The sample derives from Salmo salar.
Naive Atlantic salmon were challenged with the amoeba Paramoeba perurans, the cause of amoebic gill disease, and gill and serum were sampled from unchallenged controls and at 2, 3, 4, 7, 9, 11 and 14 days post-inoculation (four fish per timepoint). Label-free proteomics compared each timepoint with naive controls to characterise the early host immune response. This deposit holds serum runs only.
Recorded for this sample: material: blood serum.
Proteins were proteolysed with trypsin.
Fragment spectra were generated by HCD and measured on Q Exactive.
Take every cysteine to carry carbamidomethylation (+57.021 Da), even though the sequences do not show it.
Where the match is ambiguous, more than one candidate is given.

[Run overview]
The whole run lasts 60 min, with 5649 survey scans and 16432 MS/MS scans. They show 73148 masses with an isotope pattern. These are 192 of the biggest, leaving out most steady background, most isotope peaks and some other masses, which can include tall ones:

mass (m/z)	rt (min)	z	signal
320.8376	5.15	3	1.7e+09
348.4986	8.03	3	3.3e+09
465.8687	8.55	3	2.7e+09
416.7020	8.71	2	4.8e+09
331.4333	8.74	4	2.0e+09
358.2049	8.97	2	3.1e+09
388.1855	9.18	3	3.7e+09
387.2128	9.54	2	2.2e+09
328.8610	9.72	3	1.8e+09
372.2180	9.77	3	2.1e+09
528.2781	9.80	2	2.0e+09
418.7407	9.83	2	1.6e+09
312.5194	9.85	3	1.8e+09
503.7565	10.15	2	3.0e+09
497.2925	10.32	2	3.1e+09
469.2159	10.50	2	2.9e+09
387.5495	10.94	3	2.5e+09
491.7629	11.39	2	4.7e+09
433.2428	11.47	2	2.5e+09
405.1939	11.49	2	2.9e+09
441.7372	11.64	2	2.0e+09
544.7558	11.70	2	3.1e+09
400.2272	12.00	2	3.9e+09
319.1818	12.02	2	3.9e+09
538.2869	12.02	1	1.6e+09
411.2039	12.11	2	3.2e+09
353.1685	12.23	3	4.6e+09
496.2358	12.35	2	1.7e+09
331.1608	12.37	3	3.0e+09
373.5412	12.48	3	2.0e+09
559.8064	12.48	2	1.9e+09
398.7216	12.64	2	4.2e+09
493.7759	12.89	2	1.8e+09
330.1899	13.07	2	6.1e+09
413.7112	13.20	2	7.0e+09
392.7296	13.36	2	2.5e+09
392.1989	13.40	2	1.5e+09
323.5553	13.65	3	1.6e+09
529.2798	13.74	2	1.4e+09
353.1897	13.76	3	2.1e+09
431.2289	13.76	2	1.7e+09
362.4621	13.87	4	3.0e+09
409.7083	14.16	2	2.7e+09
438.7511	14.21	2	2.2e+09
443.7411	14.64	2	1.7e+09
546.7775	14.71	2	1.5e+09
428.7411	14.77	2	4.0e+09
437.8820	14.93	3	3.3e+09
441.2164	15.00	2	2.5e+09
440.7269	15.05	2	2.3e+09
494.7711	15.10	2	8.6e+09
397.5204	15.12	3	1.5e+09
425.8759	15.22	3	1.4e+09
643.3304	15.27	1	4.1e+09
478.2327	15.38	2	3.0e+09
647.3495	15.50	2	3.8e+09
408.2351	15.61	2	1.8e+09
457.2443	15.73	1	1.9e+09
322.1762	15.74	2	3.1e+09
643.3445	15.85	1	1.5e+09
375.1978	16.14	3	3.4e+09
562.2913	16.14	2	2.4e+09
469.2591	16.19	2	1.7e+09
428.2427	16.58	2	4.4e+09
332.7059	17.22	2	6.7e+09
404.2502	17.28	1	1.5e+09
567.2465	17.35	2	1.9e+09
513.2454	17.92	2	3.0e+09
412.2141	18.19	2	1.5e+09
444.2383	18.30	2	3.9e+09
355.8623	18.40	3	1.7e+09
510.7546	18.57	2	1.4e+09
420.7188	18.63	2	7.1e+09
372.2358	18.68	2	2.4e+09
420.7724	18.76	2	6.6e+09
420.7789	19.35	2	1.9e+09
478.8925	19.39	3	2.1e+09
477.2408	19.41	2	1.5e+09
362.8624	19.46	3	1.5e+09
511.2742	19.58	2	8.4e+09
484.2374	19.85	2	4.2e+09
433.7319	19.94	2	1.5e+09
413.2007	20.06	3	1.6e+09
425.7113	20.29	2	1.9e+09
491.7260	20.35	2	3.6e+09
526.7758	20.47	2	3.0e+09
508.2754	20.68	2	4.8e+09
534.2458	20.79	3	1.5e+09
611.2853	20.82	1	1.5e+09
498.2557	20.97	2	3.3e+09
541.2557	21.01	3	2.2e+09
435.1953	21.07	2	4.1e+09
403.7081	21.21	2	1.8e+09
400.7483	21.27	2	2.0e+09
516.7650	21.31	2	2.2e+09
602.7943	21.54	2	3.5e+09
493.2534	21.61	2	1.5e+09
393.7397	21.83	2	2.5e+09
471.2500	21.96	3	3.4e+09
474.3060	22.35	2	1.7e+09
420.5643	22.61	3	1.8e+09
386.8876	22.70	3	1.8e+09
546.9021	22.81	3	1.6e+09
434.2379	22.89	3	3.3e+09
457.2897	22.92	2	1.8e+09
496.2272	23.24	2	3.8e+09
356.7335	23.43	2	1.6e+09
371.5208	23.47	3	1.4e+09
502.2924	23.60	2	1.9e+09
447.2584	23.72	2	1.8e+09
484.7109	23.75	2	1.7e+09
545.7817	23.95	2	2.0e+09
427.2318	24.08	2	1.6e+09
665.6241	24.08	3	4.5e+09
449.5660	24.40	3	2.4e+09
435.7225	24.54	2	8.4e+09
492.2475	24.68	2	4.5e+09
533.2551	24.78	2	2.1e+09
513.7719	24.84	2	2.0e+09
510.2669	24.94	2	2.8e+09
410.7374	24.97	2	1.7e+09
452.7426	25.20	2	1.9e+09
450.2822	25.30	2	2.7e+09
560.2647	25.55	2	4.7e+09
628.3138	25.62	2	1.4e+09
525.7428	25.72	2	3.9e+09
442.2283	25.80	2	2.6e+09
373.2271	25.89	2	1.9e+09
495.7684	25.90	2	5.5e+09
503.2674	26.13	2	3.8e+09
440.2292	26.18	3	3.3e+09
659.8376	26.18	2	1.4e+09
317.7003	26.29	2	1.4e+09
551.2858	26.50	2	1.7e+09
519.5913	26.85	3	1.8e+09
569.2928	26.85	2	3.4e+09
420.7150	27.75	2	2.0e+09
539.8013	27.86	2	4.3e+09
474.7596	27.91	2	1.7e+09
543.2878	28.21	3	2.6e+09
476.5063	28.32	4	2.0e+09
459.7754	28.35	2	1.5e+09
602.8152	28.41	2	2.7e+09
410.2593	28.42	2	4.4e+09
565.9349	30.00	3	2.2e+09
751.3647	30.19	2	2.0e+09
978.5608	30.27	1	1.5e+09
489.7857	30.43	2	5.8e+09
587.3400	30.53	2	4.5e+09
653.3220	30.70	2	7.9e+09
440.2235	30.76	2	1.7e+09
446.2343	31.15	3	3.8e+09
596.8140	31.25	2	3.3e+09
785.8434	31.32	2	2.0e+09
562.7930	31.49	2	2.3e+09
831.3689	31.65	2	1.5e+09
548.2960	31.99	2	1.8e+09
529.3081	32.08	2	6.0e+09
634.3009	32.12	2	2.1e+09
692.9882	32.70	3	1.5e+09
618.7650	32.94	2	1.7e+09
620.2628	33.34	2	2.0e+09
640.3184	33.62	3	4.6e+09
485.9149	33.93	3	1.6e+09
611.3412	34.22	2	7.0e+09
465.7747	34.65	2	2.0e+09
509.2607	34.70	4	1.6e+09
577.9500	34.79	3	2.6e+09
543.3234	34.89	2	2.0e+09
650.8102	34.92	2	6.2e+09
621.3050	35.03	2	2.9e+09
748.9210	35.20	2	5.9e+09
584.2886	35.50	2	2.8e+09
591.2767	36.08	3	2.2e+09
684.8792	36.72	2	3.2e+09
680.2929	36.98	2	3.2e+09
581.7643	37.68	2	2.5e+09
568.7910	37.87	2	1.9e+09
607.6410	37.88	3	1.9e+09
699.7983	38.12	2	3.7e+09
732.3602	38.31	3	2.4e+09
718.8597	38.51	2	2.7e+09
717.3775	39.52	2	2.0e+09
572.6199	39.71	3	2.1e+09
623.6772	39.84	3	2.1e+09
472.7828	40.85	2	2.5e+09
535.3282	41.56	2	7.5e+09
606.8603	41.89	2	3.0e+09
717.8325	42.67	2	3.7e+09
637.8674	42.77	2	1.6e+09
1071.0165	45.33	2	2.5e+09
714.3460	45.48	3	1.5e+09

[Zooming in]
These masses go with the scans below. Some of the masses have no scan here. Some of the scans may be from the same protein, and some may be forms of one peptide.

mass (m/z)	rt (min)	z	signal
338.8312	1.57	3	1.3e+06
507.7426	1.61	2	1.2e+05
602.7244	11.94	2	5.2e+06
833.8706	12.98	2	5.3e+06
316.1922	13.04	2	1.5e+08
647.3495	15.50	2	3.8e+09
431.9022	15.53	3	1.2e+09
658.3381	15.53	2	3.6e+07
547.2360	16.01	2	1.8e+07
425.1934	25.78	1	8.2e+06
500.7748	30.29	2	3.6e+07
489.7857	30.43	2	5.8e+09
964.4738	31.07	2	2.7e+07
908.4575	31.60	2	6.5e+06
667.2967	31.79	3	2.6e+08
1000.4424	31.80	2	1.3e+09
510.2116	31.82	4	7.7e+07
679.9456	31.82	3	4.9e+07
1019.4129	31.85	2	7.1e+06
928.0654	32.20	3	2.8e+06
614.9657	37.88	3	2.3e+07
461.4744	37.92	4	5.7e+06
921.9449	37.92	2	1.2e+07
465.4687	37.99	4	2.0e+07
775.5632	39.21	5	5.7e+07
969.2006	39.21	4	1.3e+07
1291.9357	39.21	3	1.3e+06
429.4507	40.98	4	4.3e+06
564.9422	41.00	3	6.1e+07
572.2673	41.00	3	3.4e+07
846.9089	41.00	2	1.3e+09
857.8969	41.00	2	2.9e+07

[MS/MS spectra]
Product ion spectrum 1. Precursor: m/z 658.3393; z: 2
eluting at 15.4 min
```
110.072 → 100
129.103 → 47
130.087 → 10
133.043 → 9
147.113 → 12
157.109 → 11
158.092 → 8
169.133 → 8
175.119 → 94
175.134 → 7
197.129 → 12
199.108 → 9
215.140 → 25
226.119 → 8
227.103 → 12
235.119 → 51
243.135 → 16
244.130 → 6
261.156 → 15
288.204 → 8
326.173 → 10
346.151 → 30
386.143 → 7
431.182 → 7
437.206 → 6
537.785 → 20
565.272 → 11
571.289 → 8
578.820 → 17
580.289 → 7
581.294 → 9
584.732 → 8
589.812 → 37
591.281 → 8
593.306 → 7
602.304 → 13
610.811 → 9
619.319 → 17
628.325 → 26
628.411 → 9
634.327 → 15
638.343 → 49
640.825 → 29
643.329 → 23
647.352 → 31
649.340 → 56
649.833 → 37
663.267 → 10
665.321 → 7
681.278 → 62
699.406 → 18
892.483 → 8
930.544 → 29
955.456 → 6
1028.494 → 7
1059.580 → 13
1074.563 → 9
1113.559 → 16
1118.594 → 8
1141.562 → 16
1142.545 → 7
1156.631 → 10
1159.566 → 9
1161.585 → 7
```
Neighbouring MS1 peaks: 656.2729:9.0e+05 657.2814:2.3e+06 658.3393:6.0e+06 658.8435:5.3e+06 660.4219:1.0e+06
Peptide call: HPESSQQVILR plus a sodium ion in place of a proton (+21.982 Da), site not determined
ID confidence: 0.90
From: Albumin 2 (alb2, Q03156) (or a close relative)
Identified fragments:
m/z 110.072: immonium H
m/z 157.109: y1-H2O
m/z 158.092: y1-NH3
m/z 175.119: y1
m/z 235.119: b2
m/z 288.204: y2
m/z 386.143: b3
m/z 571.289: b10++
m/z 581.294: y10-NH3++
m/z 589.812: y10++
m/z 628.411: y5
m/z 649.340: precursor-H2O++
m/z 649.833: precursor-NH3++
m/z 930.544: y8
m/z 1028.494: b9
m/z 1141.562: b10
m/z 1161.585: y10-NH3

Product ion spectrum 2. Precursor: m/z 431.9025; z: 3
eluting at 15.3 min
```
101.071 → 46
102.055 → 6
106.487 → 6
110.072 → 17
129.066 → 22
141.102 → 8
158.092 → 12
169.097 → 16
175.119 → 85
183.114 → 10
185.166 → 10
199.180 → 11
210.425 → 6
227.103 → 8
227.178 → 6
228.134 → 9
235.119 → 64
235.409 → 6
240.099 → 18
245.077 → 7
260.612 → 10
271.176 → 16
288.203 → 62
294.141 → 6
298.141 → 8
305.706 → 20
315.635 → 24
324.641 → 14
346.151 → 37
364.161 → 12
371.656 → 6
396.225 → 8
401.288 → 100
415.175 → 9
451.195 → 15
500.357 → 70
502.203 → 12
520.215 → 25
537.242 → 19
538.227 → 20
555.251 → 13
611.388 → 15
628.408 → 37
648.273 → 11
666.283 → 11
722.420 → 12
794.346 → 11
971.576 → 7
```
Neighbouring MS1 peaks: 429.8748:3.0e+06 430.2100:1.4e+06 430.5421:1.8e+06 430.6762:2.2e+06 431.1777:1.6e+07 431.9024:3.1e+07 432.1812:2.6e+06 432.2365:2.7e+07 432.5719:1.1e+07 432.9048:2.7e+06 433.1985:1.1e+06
Against scan 1, this peptide measures about 21.98 Da lighter. Recurring here: that scan's b2, y1, y2 and y5. Shifted by that mass: that scan's b3 to 364.161.
Peptide call: HPESSQQVILR
ID confidence: 0.99
From: Albumin 2 (alb2, Q03156) (or a close relative)
Identified fragments:
m/z 101.071: immonium Q
m/z 102.055: immonium E
m/z 110.072: immonium H
m/z 158.092: y1-NH3
m/z 175.119: y1
m/z 199.180: int. IL-CO
m/z 227.103: int. PE
m/z 227.178: int. IL
m/z 228.134: int. QV
m/z 235.119: b2
m/z 260.612: b5-H2O++
m/z 271.176: y2-NH3
m/z 288.203: y2
m/z 324.641: b6-H2O++
m/z 346.151: b3-H2O
m/z 364.161: b3
m/z 401.288: y3
m/z 451.195: b4
m/z 500.357: y4
m/z 520.215: b5-H2O
m/z 538.227: b5
m/z 611.388: y5-NH3
m/z 628.408: y5
m/z 648.273: b6-H2O
m/z 666.283: b6
m/z 794.346: b7

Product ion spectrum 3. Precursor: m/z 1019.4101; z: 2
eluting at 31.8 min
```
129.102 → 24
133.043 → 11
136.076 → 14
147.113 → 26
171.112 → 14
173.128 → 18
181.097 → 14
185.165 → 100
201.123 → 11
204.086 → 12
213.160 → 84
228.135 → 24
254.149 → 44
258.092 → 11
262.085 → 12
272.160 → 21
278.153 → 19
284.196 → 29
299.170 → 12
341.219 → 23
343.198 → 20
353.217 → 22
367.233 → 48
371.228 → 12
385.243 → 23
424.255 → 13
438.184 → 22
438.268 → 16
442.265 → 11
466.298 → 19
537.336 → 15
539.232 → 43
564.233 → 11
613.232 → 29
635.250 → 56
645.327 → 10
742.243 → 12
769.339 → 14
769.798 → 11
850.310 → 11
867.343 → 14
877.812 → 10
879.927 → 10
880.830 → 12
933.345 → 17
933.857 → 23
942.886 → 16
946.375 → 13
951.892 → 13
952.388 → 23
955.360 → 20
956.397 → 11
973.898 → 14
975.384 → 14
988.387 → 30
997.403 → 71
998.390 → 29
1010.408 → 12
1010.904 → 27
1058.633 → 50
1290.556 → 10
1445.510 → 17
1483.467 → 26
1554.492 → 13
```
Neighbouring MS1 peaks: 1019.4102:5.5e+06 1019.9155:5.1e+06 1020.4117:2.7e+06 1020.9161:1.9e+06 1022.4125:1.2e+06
Peptide call: IVATVAPCCSGDMVTCMK with a calcium ion in place of two protons (+37.947 Da); the site is not settled
ID confidence: 0.90
From: Albumin 2 (alb2, Q03156) (or a close relative)
Identified fragments:
m/z 129.102: y1-H2O
m/z 133.043: immonium C(cam)
m/z 147.113: y1
m/z 185.165: a2
m/z 213.160: b2
m/z 254.149: int. VAT-H2O
m/z 272.160: int. VAT
m/z 278.153: y2
m/z 284.196: b3
m/z 343.198: int. ATVA
m/z 367.233: b4-H2O
m/z 371.228: int. VATV
m/z 385.243: b4
m/z 438.184: y3
m/z 466.298: b5-H2O
m/z 537.336: b6-H2O
m/z 539.232: y4
m/z 742.243: y12++
m/z 769.339: y6
m/z 877.812: y15++
m/z 1010.408: precursor-H2O++
m/z 1010.904: precursor-NH3++
m/z 1483.467: y12

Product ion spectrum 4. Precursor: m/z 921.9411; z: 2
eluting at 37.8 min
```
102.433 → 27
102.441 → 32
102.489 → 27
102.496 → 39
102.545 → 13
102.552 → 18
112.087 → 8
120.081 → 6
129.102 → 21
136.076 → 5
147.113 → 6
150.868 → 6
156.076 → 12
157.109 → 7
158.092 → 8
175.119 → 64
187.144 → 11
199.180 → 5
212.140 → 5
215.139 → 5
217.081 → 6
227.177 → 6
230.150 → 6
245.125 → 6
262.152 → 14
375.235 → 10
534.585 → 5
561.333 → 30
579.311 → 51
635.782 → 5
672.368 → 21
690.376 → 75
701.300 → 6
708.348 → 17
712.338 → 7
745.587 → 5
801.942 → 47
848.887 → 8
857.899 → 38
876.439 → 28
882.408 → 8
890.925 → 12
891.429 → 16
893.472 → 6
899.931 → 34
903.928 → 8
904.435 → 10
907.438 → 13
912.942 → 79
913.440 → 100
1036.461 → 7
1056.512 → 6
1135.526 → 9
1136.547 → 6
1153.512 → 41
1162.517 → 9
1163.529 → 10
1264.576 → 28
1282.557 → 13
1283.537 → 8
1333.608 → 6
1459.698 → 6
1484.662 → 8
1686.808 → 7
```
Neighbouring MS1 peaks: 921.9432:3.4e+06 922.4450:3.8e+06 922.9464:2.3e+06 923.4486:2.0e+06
Peptide call: KTLVDEVCADESVLSR plus a sodium ion in place of a proton (+21.982 Da), site not determined
ID confidence: 0.90
From: Albumin 2 (alb2, Q03156) (or a close relative)
Identified fragments:
m/z 112.087: immonium R-NH3
m/z 157.109: y1-H2O
m/z 158.092: y1-NH3
m/z 175.119: y1
m/z 187.144: int. TL-CO
m/z 212.140: b2-H2O
m/z 215.139: int. TL
m/z 217.081: int. ES
m/z 230.150: b2
m/z 245.125: y2-NH3
m/z 262.152: y2
m/z 375.235: y3
m/z 561.333: y5
m/z 579.311: b5
m/z 672.368: y6-H2O
m/z 690.376: y6
m/z 701.300: y12++
m/z 708.348: b6
m/z 848.887: y15-H2O++
m/z 857.899: y15++
m/z 876.439: y8
m/z 912.942: precursor-H2O++
m/z 913.440: precursor-NH3++
m/z 1036.461: y9
m/z 1135.526: y10
m/z 1153.512: b10
m/z 1264.576: y11
m/z 1282.557: b11

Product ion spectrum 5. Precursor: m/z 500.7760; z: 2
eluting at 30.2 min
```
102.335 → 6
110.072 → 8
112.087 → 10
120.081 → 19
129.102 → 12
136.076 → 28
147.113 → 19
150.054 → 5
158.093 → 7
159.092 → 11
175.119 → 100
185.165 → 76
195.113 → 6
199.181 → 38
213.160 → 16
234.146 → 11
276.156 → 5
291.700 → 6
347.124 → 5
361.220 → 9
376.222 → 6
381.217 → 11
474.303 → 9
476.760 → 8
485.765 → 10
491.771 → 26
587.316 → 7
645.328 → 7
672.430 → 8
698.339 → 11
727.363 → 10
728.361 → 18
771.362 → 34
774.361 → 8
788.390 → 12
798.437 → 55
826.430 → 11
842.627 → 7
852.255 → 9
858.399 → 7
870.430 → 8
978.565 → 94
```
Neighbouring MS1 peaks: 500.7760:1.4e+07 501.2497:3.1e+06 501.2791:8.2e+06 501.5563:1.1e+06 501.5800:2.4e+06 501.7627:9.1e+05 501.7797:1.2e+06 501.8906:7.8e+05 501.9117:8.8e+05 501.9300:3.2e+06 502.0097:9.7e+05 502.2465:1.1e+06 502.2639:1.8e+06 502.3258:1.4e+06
Peptide call: LVYEISVR with a sodium ion in place of a proton (+21.982 Da); the site is not settled
ID confidence: 0.90
From: Albumin 2 (alb2, Q03156) (or a close relative)
Identified fragments:
m/z 112.087: immonium R-NH3
m/z 136.076: immonium Y
m/z 158.093: y1-NH3
m/z 175.119: y1
m/z 185.165: a2
m/z 213.160: b2
m/z 361.220: y3
m/z 376.222: b3
m/z 474.303: y4
m/z 491.771: precursor-H2O++
m/z 727.363: b6
m/z 771.362: y6-NH3
m/z 788.390: y6
m/z 798.437: a7
m/z 826.430: b7
m/z 870.430: y7-NH3

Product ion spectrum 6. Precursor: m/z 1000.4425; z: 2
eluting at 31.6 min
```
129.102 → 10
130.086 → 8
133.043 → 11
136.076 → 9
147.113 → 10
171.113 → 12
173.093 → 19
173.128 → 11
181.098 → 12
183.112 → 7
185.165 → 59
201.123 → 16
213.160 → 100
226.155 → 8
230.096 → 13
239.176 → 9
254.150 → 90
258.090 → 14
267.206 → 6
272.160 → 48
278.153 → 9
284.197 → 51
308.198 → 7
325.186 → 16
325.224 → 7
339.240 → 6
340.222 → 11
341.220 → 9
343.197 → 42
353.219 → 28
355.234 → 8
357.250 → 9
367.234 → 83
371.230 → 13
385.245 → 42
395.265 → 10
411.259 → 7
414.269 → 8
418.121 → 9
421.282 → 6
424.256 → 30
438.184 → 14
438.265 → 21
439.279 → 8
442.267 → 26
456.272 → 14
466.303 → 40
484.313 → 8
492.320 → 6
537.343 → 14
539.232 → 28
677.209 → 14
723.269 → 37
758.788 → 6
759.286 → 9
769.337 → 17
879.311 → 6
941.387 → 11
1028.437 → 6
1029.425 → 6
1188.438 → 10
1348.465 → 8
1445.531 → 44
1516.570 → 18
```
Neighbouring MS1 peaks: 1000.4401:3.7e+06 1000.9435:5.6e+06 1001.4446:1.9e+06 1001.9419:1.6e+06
Against scan 3, this peptide measures about 37.94 Da lighter. Shared peaks include that scan's b2, b3, b4, y1, y2, y3, y4 and y6. Shifted by that mass, divided by the ion's charge: scan 3's y12 to 1445.531, y12++ to 723.269.
Peptide call: IVATVAPCCSGDMVTCMK
ID confidence: 0.99
From: Albumin 2 (alb2, Q03156) (or a close relative)
Identified fragments:
m/z 129.102: y1-H2O
m/z 130.086: y1-NH3
m/z 133.043: immonium C(cam)
m/z 147.113: y1
m/z 171.113: int. VA
m/z 173.093: int. AT
m/z 173.128: int. TV-CO
m/z 183.112: int. TV-H2O
m/z 185.165: a2
m/z 201.123: int. TV
m/z 213.160: b2
m/z 230.096: int. PC-CO
m/z 254.150: int. VAT-H2O
m/z 258.090: int. PC
m/z 272.160: int. VAT
m/z 278.153: y2
m/z 284.197: b3
m/z 343.197: int. ATVA
m/z 357.250: a4
m/z 367.234: b4-H2O
m/z 371.230: int. VATV
m/z 385.245: b4
m/z 418.121: int. PCC
m/z 438.184: y3
m/z 466.303: b5-H2O
m/z 484.313: b5
m/z 537.343: b6-H2O
m/z 539.232: y4
m/z 723.269: y12++
m/z 758.788: y13++
m/z 759.286: y13++ 13C
m/z 769.337: y6
m/z 941.387: y8
m/z 1445.531: y12
m/z 1516.570: y13

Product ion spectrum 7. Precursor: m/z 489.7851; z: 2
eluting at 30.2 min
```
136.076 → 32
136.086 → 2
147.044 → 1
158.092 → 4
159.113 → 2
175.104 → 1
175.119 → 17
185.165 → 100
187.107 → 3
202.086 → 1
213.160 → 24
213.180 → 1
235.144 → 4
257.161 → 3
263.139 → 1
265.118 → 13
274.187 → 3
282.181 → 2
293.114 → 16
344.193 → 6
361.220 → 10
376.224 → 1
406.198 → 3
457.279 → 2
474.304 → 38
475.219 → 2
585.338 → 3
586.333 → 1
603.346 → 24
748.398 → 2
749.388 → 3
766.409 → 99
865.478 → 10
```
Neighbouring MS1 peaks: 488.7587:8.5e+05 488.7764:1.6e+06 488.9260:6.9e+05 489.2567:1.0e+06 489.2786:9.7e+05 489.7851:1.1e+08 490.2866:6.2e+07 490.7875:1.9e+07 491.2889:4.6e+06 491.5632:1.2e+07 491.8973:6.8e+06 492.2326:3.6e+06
Against scan 5, the neutral mass is about 21.98 Da lighter. The peaks in common include scan 5's b2, b3, y1, y3 and y4. Moved by the same mass: scan 5's y6 to 766.409.
Peptide call: LVYEISVR
ID confidence: 0.99
From: Albumin 2 (alb2, Q03156) (or a close relative)
Identified fragments:
m/z 136.076: immonium Y
m/z 158.092: y1-NH3
m/z 159.113: int. SV-CO
m/z 175.119: y1
m/z 185.165: a2
m/z 187.107: int. SV
m/z 213.160: b2
m/z 235.144: int. VY-CO
m/z 257.161: y2-NH3
m/z 263.139: int. VY
m/z 265.118: int. YE-CO
m/z 274.187: y2
m/z 293.114: int. YE
m/z 344.193: y3-NH3
m/z 361.220: y3
m/z 376.224: b3
m/z 406.198: int. YEI
m/z 457.279: y4-NH3
m/z 474.304: y4
m/z 585.338: y5-H2O
m/z 603.346: y5
m/z 748.398: y6-H2O
m/z 749.388: y6-NH3
m/z 766.409: y6
m/z 865.478: y7

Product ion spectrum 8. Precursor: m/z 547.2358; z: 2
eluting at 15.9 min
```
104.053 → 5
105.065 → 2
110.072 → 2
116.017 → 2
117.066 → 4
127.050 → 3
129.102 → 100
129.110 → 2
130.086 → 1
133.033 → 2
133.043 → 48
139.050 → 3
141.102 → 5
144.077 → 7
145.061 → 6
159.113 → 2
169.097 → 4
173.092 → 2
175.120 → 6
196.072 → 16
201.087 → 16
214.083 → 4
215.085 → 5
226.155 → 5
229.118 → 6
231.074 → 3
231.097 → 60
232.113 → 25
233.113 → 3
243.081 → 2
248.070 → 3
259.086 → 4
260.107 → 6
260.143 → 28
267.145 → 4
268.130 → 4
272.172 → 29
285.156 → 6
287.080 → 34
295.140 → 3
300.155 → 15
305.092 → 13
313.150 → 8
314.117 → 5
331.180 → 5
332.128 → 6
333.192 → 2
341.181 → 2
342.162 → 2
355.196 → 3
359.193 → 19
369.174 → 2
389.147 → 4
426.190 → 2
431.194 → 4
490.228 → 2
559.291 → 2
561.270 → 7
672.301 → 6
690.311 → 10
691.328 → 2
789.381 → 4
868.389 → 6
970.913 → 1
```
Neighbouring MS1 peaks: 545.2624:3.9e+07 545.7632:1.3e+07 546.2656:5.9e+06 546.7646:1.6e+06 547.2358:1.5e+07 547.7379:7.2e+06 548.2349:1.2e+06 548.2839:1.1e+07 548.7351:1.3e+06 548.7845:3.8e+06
Peptide call: GSCVEAMKPD
ID confidence: 0.99
From: Albumin 2 (alb2, Q03156) (or a close relative)
Identified fragments:
m/z 104.053: immonium M
m/z 117.066: a2
m/z 127.050: b2-H2O
m/z 133.043: immonium C(cam)
m/z 145.061: b2
m/z 231.097: y2
m/z 287.080: b3-H2O
m/z 300.155: int. VEA
m/z 305.092: b3
m/z 314.117: int. EAM-H2O
m/z 331.180: int. AMK
m/z 332.128: int. EAM
m/z 341.181: y3-H2O
m/z 342.162: y3-NH3
m/z 359.193: y3
m/z 389.147: int. CVE
m/z 431.194: int. VEAM
m/z 490.228: y4
m/z 561.270: y5
m/z 672.301: y6-H2O
m/z 690.311: y6
m/z 789.381: y7

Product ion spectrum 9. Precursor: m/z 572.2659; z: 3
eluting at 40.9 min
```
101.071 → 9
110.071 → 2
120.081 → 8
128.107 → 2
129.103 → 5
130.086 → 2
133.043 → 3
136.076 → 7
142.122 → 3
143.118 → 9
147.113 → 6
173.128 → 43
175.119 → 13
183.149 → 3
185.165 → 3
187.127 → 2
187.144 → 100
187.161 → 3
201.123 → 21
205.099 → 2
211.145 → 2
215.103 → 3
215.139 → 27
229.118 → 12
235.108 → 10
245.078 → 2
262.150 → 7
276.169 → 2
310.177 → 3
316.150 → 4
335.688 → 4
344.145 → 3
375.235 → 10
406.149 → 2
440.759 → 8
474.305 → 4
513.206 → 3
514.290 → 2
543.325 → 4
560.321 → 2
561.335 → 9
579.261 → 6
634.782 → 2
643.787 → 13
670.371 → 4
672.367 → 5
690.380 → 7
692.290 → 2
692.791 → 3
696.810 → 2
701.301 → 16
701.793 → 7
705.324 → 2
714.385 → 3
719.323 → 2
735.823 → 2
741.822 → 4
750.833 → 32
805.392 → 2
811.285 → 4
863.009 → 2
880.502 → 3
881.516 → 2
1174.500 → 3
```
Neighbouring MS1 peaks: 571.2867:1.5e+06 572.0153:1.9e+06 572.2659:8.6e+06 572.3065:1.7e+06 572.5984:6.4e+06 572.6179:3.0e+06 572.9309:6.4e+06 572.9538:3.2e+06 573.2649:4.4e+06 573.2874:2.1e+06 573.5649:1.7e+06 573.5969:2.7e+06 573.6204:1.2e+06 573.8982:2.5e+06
Relative to scan 4, this peptide measures about 128.09 Da lighter. Recurring here: scan 4's y1, y2, y3, y5, y6 and y12++.
Peptide call: TLVDEVCADESVLSR and a sodium ion in place of a proton (+21.982 Da), position not fixed by the fragments
ID confidence: 0.90
From: Albumin 2 (alb2, Q03156) (or a close relative)
Identified fragments:
m/z 133.043: immonium C(cam)
m/z 173.128: int. LS-CO
m/z 175.119: y1
m/z 187.144: a2
m/z 201.123: int. LS
m/z 215.103: int. VD
m/z 215.139: b2
m/z 229.118: int. EV
m/z 245.078: int. DE
m/z 262.150: y2
m/z 316.150: int. ESV
m/z 344.145: int. VDE
m/z 375.235: y3
m/z 474.305: y4
m/z 543.325: y5-H2O
m/z 561.335: y5
m/z 579.261: y10++
m/z 634.782: y11-H2O++
m/z 643.787: y11++
m/z 672.367: y6-H2O
m/z 690.380: y6
m/z 692.290: y12-H2O++
m/z 692.791: y12-NH3++
m/z 701.301: y12++
m/z 741.822: y13-H2O++
m/z 750.833: y13++

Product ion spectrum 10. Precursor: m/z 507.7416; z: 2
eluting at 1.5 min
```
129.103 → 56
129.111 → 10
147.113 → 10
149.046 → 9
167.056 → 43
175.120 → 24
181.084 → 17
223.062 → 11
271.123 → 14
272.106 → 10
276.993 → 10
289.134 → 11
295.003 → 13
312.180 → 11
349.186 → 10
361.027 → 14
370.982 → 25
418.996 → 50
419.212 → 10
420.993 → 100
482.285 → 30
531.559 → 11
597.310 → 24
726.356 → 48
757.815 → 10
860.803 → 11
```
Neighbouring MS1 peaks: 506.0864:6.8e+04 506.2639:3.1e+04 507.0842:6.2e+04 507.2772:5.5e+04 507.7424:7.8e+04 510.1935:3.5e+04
Peptide call: CKEDAVHR
ID confidence: 0.99
From: Albumin 2 (alb2, Q03156) (or a close relative)
Identified fragments:
m/z 175.120: y1
m/z 271.123: b2-H2O
m/z 272.106: b2-NH3
m/z 289.134: b2
m/z 312.180: y2
m/z 419.212: y7-NH3++
m/z 482.285: y4
m/z 597.310: y5
m/z 726.356: y6

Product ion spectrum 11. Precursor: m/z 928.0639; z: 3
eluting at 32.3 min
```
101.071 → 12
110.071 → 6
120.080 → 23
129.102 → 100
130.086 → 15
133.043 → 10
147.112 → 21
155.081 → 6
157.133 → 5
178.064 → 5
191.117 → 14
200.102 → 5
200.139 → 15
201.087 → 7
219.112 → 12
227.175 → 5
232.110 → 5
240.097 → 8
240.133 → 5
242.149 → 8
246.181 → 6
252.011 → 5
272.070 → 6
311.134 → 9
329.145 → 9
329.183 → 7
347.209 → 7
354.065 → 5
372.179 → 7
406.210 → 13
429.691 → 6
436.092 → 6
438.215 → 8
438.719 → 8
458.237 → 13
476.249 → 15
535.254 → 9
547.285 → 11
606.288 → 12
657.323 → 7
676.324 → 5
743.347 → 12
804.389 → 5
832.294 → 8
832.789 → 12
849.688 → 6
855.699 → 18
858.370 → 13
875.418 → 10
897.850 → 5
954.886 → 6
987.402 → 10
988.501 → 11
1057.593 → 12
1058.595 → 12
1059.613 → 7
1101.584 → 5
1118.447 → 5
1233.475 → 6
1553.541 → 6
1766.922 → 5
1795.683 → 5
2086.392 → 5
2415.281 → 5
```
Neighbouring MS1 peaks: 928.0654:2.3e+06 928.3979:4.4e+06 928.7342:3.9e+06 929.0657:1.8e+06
Peptide call: FAKEAEQALLQCCDMEDHAECVK
ID confidence: 0.90
From: Albumin 2 (alb2, Q03156) (or a close relative)
Identified fragments:
m/z 101.071: immonium Q
m/z 110.071: immonium H
m/z 120.080: immonium F
m/z 129.102: y1-H2O
m/z 130.086: y1-NH3
m/z 133.043: immonium C(cam)
m/z 147.112: y1
m/z 191.117: a2
m/z 200.102: int. QA
m/z 200.139: int. AK
m/z 201.087: int. EA
m/z 219.112: b2
m/z 227.175: int. LL
m/z 242.149: int. LQ
m/z 246.181: y2
m/z 311.134: int. AEQ-H2O
m/z 329.145: int. AEQ
m/z 329.183: int. AKE
m/z 347.209: b3
m/z 372.179: y6++
m/z 406.210: y3
m/z 429.691: y7++
m/z 436.092: int. CCD
m/z 438.215: b8++
m/z 438.719: b8++ 13C
m/z 458.237: b4-H2O
m/z 476.249: b4
m/z 535.254: y4
m/z 547.285: b5
m/z 606.288: y5
m/z 676.324: b6
m/z 743.347: y6
m/z 804.389: b7
m/z 832.294: y13-H2O++
m/z 832.789: y13-NH3++
m/z 858.370: y7
m/z 875.418: b8
m/z 897.850: y14++
m/z 987.402: y8
m/z 988.501: b9
m/z 1101.584: b10
m/z 1118.447: y9
m/z 1233.475: y10
m/z 1553.541: y12

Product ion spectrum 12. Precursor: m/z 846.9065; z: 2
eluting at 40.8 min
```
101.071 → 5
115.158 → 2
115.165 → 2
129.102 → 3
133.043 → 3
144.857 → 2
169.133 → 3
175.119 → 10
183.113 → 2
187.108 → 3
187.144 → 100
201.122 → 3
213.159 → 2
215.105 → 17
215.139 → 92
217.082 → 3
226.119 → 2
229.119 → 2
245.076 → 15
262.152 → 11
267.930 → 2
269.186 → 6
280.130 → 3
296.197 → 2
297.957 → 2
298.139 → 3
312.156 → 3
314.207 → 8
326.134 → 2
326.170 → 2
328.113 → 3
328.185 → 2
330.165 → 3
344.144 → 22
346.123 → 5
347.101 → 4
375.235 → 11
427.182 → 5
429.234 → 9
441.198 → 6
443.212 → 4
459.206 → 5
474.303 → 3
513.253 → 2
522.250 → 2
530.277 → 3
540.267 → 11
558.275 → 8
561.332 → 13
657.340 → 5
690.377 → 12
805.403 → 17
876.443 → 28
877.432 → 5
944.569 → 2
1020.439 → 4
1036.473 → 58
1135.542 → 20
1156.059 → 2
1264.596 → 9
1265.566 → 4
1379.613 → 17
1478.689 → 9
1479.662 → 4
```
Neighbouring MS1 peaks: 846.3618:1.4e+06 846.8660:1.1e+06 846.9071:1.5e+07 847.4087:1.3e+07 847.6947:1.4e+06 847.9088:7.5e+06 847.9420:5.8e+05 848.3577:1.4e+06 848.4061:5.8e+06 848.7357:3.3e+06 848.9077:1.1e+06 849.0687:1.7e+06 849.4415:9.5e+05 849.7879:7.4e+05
Relative to scan 9, this peptide measures about 21.98 Da lighter. Shared peaks include scan 9's b2, y1, y2, y3, y4, y5 and y6.
Peptide call: TLVDEVCADESVLSR
ID confidence: 0.99
From: Albumin 2 (alb2, Q03156) (or a close relative)
Identified fragments:
m/z 133.043: immonium C(cam)
m/z 175.119: y1
m/z 183.113: int. LS-H2O
m/z 187.108: int. SV
m/z 187.144: a2
m/z 201.122: int. LS
m/z 213.159: int. LV
m/z 215.139: b2
m/z 217.082: int. ES
m/z 229.119: int. EV
m/z 245.076: int. DE
m/z 262.152: y2
m/z 296.197: b3-H2O
m/z 314.207: b3
m/z 326.134: int. VDE-H2O
m/z 328.185: int. LVD
m/z 344.144: int. VDE
m/z 347.101: int. CAD
m/z 375.235: y3
m/z 429.234: b4
m/z 443.212: int. VDEV
m/z 474.303: y4
m/z 540.267: b5-H2O
m/z 558.275: b5
m/z 561.332: y5
m/z 657.340: b6
m/z 690.377: y6
m/z 805.403: y7
m/z 876.443: y8
m/z 1036.473: y9
m/z 1135.542: y10
m/z 1379.613: y12
m/z 1478.689: y13

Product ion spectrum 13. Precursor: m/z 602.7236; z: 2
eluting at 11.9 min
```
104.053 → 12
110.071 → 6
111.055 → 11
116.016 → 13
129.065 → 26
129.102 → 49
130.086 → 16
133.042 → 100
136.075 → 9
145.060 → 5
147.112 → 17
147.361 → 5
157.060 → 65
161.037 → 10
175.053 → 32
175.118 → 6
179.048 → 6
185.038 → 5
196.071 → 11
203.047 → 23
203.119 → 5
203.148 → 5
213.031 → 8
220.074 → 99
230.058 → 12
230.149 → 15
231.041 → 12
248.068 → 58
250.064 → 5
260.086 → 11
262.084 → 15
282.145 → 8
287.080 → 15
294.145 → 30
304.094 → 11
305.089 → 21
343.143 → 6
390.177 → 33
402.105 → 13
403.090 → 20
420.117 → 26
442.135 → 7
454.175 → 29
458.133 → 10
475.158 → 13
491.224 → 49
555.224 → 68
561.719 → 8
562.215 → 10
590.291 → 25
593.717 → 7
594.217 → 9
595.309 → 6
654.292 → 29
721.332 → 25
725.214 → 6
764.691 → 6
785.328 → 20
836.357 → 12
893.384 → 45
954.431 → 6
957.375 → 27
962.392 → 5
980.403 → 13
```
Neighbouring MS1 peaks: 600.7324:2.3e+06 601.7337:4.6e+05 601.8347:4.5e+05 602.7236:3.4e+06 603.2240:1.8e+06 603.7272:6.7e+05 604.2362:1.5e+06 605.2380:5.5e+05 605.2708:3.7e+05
Peptide call: CSGDMVTCM(+15.99)K
ID confidence: 0.99
From: Albumin 2 (alb2, Q03156) (or a close relative)
Identified fragments:
m/z 104.053: immonium M
m/z 129.102: y1-H2O
m/z 130.086: y1-NH3
m/z 133.042: a1
m/z 145.060: int. SG
m/z 147.112: y1
m/z 220.074: a2
m/z 230.058: b2-H2O
m/z 230.149: y2-CH4SO
m/z 248.068: b2
m/z 260.086: int. SGD
m/z 262.084: int. TC
m/z 287.080: b3-H2O
m/z 294.145: y2
m/z 304.094: int. GDM
m/z 305.089: b3
m/z 390.177: y3-CH4SO
m/z 402.105: b4-H2O
m/z 420.117: b4
m/z 454.175: y3
m/z 491.224: y4-CH4SO
m/z 555.224: y4
m/z 590.291: y5-CH4SO
m/z 593.717: precursor-H2O++
m/z 594.217: precursor-H2O++ 13C
m/z 654.292: y5
m/z 721.332: y6-CH4SO
m/z 785.328: y6
m/z 836.357: y7-CH4SO
m/z 893.384: y8-CH4SO
m/z 957.375: y8

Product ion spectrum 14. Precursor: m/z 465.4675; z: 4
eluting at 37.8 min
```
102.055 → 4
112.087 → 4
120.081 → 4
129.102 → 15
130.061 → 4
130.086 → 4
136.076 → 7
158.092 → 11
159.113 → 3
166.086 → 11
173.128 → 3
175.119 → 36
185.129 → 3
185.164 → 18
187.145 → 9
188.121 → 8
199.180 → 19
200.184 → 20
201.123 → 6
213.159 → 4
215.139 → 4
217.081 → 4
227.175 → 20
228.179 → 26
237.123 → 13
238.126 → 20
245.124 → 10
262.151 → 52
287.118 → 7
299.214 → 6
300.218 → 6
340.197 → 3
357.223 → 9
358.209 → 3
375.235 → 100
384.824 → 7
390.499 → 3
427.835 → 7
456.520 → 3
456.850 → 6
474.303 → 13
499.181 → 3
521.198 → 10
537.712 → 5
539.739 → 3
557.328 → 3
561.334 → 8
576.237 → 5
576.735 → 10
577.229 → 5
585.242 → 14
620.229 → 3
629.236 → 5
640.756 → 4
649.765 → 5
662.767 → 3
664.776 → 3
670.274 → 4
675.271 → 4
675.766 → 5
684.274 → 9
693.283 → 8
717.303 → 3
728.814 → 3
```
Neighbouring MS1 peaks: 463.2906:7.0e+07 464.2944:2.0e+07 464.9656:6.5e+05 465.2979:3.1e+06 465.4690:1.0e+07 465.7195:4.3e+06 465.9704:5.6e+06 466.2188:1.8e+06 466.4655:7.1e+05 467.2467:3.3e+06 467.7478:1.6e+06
Peptide call: KTLVDEVCADESVLSR plus a calcium ion in place of two protons (+37.947 Da), site not determined
ID confidence: 0.40
From: Albumin 2 (alb2, Q03156) (or a close relative), if the peptide is right
Identified fragments:
m/z 102.055: immonium E
m/z 112.087: immonium R-NH3
m/z 158.092: y1-NH3
m/z 173.128: int. LS-CO
m/z 175.119: y1
m/z 185.164: int. LV-CO
m/z 187.145: int. TL-CO
m/z 188.121: y3++
m/z 201.123: int. LS
m/z 213.159: int. LV
m/z 215.139: int. TL
m/z 245.124: y2-NH3
m/z 262.151: y2
m/z 357.223: y3-H2O
m/z 358.209: y3-NH3
m/z 375.235: y3
m/z 474.303: y4
m/z 537.712: y9++
m/z 557.328: b5
m/z 561.334: y5
m/z 640.756: b11-H2O++
m/z 649.765: b11++
m/z 684.274: b12-H2O++
m/z 693.283: b12++

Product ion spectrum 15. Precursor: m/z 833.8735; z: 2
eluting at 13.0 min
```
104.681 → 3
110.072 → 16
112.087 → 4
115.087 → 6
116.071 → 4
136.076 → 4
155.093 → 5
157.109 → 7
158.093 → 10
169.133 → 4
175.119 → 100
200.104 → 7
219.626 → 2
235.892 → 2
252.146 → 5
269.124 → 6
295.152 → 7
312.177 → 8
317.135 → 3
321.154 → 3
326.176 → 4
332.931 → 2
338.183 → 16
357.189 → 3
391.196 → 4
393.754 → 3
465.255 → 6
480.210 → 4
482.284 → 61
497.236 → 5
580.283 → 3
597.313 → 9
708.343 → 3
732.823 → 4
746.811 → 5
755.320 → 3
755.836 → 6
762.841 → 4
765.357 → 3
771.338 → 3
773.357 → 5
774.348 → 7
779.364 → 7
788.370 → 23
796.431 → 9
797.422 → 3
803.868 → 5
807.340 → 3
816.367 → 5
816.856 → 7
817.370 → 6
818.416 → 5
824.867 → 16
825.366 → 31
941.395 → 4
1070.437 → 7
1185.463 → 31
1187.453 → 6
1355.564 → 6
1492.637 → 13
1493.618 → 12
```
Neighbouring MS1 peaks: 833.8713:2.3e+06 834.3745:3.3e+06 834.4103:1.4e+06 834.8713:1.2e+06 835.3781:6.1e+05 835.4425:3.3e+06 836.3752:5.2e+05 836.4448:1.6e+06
Peptide call: AAGLSACCKEDAVHR with a sodium ion in place of a proton (+21.982 Da) (unlocalised)
ID confidence: 0.40
From: Albumin 2 (alb2, Q03156) (or a close relative), if the peptide is right
Identified fragments:
m/z 110.072: immonium H
m/z 112.087: immonium R-NH3
m/z 115.087: a2
m/z 157.109: y1-H2O
m/z 158.093: y1-NH3
m/z 175.119: y1
m/z 200.104: b3
m/z 295.152: y2-NH3
m/z 312.177: y2
m/z 465.255: y4-NH3
m/z 482.284: y4
m/z 580.283: y5-NH3
m/z 597.313: y5
m/z 746.811: b14++
m/z 762.841: y13++
m/z 824.867: precursor-H2O++
m/z 825.366: precursor-NH3++
m/z 1070.437: b10
m/z 1185.463: b11
m/z 1355.564: b13
m/z 1492.637: b14

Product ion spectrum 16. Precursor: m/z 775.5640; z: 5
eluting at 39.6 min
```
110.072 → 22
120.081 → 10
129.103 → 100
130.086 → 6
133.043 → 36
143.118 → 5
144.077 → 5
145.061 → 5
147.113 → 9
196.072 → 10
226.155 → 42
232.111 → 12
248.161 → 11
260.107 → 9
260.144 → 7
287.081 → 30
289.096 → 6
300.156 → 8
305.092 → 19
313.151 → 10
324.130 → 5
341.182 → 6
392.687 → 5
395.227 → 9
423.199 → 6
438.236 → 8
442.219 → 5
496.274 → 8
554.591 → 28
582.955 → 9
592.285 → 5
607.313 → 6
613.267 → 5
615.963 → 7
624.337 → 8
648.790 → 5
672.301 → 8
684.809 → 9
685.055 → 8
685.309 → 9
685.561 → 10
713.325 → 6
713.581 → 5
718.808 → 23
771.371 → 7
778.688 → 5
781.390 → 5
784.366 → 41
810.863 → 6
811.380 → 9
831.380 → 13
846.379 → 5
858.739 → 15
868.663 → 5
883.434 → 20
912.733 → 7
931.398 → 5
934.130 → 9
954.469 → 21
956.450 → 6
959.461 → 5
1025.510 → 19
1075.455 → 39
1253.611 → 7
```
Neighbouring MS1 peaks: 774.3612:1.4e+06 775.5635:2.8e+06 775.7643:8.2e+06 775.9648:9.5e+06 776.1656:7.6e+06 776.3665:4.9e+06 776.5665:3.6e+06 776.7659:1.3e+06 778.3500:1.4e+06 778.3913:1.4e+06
Peptide call: GSCVEAMKPDPKPDGLSEHYDVHADIAAVCQTFTK
ID confidence: 0.90
From: Albumin 2 (alb2, Q03156)
Identified fragments:
m/z 110.072: immonium H
m/z 120.081: immonium F
m/z 129.103: y1-H2O
m/z 130.086: y1-NH3
m/z 133.043: immonium C(cam)
m/z 145.061: b2
m/z 147.113: y1
m/z 248.161: y2
m/z 287.081: b3-H2O
m/z 300.156: int. VEA
m/z 305.092: b3
m/z 324.130: int. HAD
m/z 341.182: int. KPD
m/z 392.687: y6++
m/z 395.227: y3
m/z 423.199: int. DVHA
m/z 438.236: int. KPDP
m/z 442.219: y7++
m/z 496.274: y4
m/z 607.313: y5-NH3
m/z 624.337: y5
m/z 784.366: y6
m/z 858.739: y23+++
m/z 883.434: y7
m/z 912.733: b25+++
m/z 954.469: y8
m/z 1025.510: y9
m/z 1075.455: b10
m/z 1253.611: y11

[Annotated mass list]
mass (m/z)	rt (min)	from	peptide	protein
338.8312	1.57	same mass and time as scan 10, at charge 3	CKEDAVHR	alb2 (or a close relative)
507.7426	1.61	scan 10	CKEDAVHR	alb2 (or a close relative)
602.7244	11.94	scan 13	CSGDMVTCM(+15.99)K	alb2 (or a close relative)
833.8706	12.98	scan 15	AAGLSACCKEDAVHR + a sodium ion in place of a proton (+21.982 Da) (site open) (only a guess)	alb2 (or a close relative), if the peptide is right
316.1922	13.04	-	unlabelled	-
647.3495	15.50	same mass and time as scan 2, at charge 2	HPESSQQVILR	alb2 (or a close relative)
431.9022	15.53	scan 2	HPESSQQVILR	alb2 (or a close relative)
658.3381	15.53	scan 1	HPESSQQVILR and a sodium ion in place of a proton (+21.982 Da), position not fixed by the fragments	alb2 (or a close relative)
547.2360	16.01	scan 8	GSCVEAMKPD	alb2 (or a close relative)
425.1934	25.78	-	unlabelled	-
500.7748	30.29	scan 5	LVYEISVR and a sodium ion in place of a proton (+21.982 Da), position not fixed by the fragments	alb2 (or a close relative)
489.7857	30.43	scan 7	LVYEISVR	alb2 (or a close relative)
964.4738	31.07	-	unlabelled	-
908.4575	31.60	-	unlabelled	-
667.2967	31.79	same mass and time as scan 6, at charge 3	IVATVAPCCSGDMVTCMK	alb2 (or a close relative)
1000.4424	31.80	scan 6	IVATVAPCCSGDMVTCMK	alb2 (or a close relative)
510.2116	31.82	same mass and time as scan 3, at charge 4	IVATVAPCCSGDMVTCMK with a calcium ion in place of two protons (+37.947 Da); the site is not settled	alb2 (or a close relative)
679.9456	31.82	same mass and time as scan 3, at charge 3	IVATVAPCCSGDMVTCMK and a calcium ion in place of two protons (+37.947 Da), position not fixed by the fragments	alb2 (or a close relative)
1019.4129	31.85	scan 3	IVATVAPCCSGDMVTCMK plus a calcium ion in place of two protons (+37.947 Da), site not determined	alb2 (or a close relative)
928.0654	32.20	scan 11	FAKEAEQALLQCCDMEDHAECVK	alb2 (or a close relative)
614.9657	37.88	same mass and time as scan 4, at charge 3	KTLVDEVCADESVLSR plus a sodium ion in place of a proton (+21.982 Da), site not determined	alb2 (or a close relative)
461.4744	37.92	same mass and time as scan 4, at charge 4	KTLVDEVCADESVLSR with a sodium ion in place of a proton (+21.982 Da) (unlocalised)	alb2 (or a close relative)
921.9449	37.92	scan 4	KTLVDEVCADESVLSR + a sodium ion in place of a proton (+21.982 Da) (site open)	alb2 (or a close relative)
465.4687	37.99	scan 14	KTLVDEVCADESVLSR and a calcium ion in place of two protons (+37.947 Da), position not fixed by the fragments (only a guess)	alb2 (or a close relative), if the peptide is right
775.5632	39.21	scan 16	GSCVEAMKPDPKPDGLSEHYDVHADIAAVCQTFTK	alb2
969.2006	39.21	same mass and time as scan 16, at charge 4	GSCVEAMKPDPKPDGLSEHYDVHADIAAVCQTFTK	alb2
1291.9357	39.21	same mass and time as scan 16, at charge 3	GSCVEAMKPDPKPDGLSEHYDVHADIAAVCQTFTK	alb2
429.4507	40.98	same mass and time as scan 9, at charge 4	TLVDEVCADESVLSR + a sodium ion in place of a proton (+21.982 Da) (site open)	alb2 (or a close relative)
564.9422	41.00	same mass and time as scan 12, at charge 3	TLVDEVCADESVLSR	alb2 (or a close relative)
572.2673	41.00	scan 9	TLVDEVCADESVLSR + a sodium ion in place of a proton (+21.982 Da) (site open)	alb2 (or a close relative)
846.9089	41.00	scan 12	TLVDEVCADESVLSR	alb2 (or a close relative)
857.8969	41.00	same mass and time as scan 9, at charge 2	TLVDEVCADESVLSR with a sodium ion in place of a proton (+21.982 Da); the site is not settled	alb2 (or a close relative)

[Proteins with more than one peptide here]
- Scans 1, 2, 3, 4, 5, 6, 7, 8, 9, 10, 11, 12, 13 and 16: 10 peptides of Albumin 2 (alb2, Q03156). These scans cover residues 256-273, 276-291, 299-341 and 350-391 of its 608 residues. 9 of the peptides could also come from a close relative. Scans 14 and 15 may belong here too.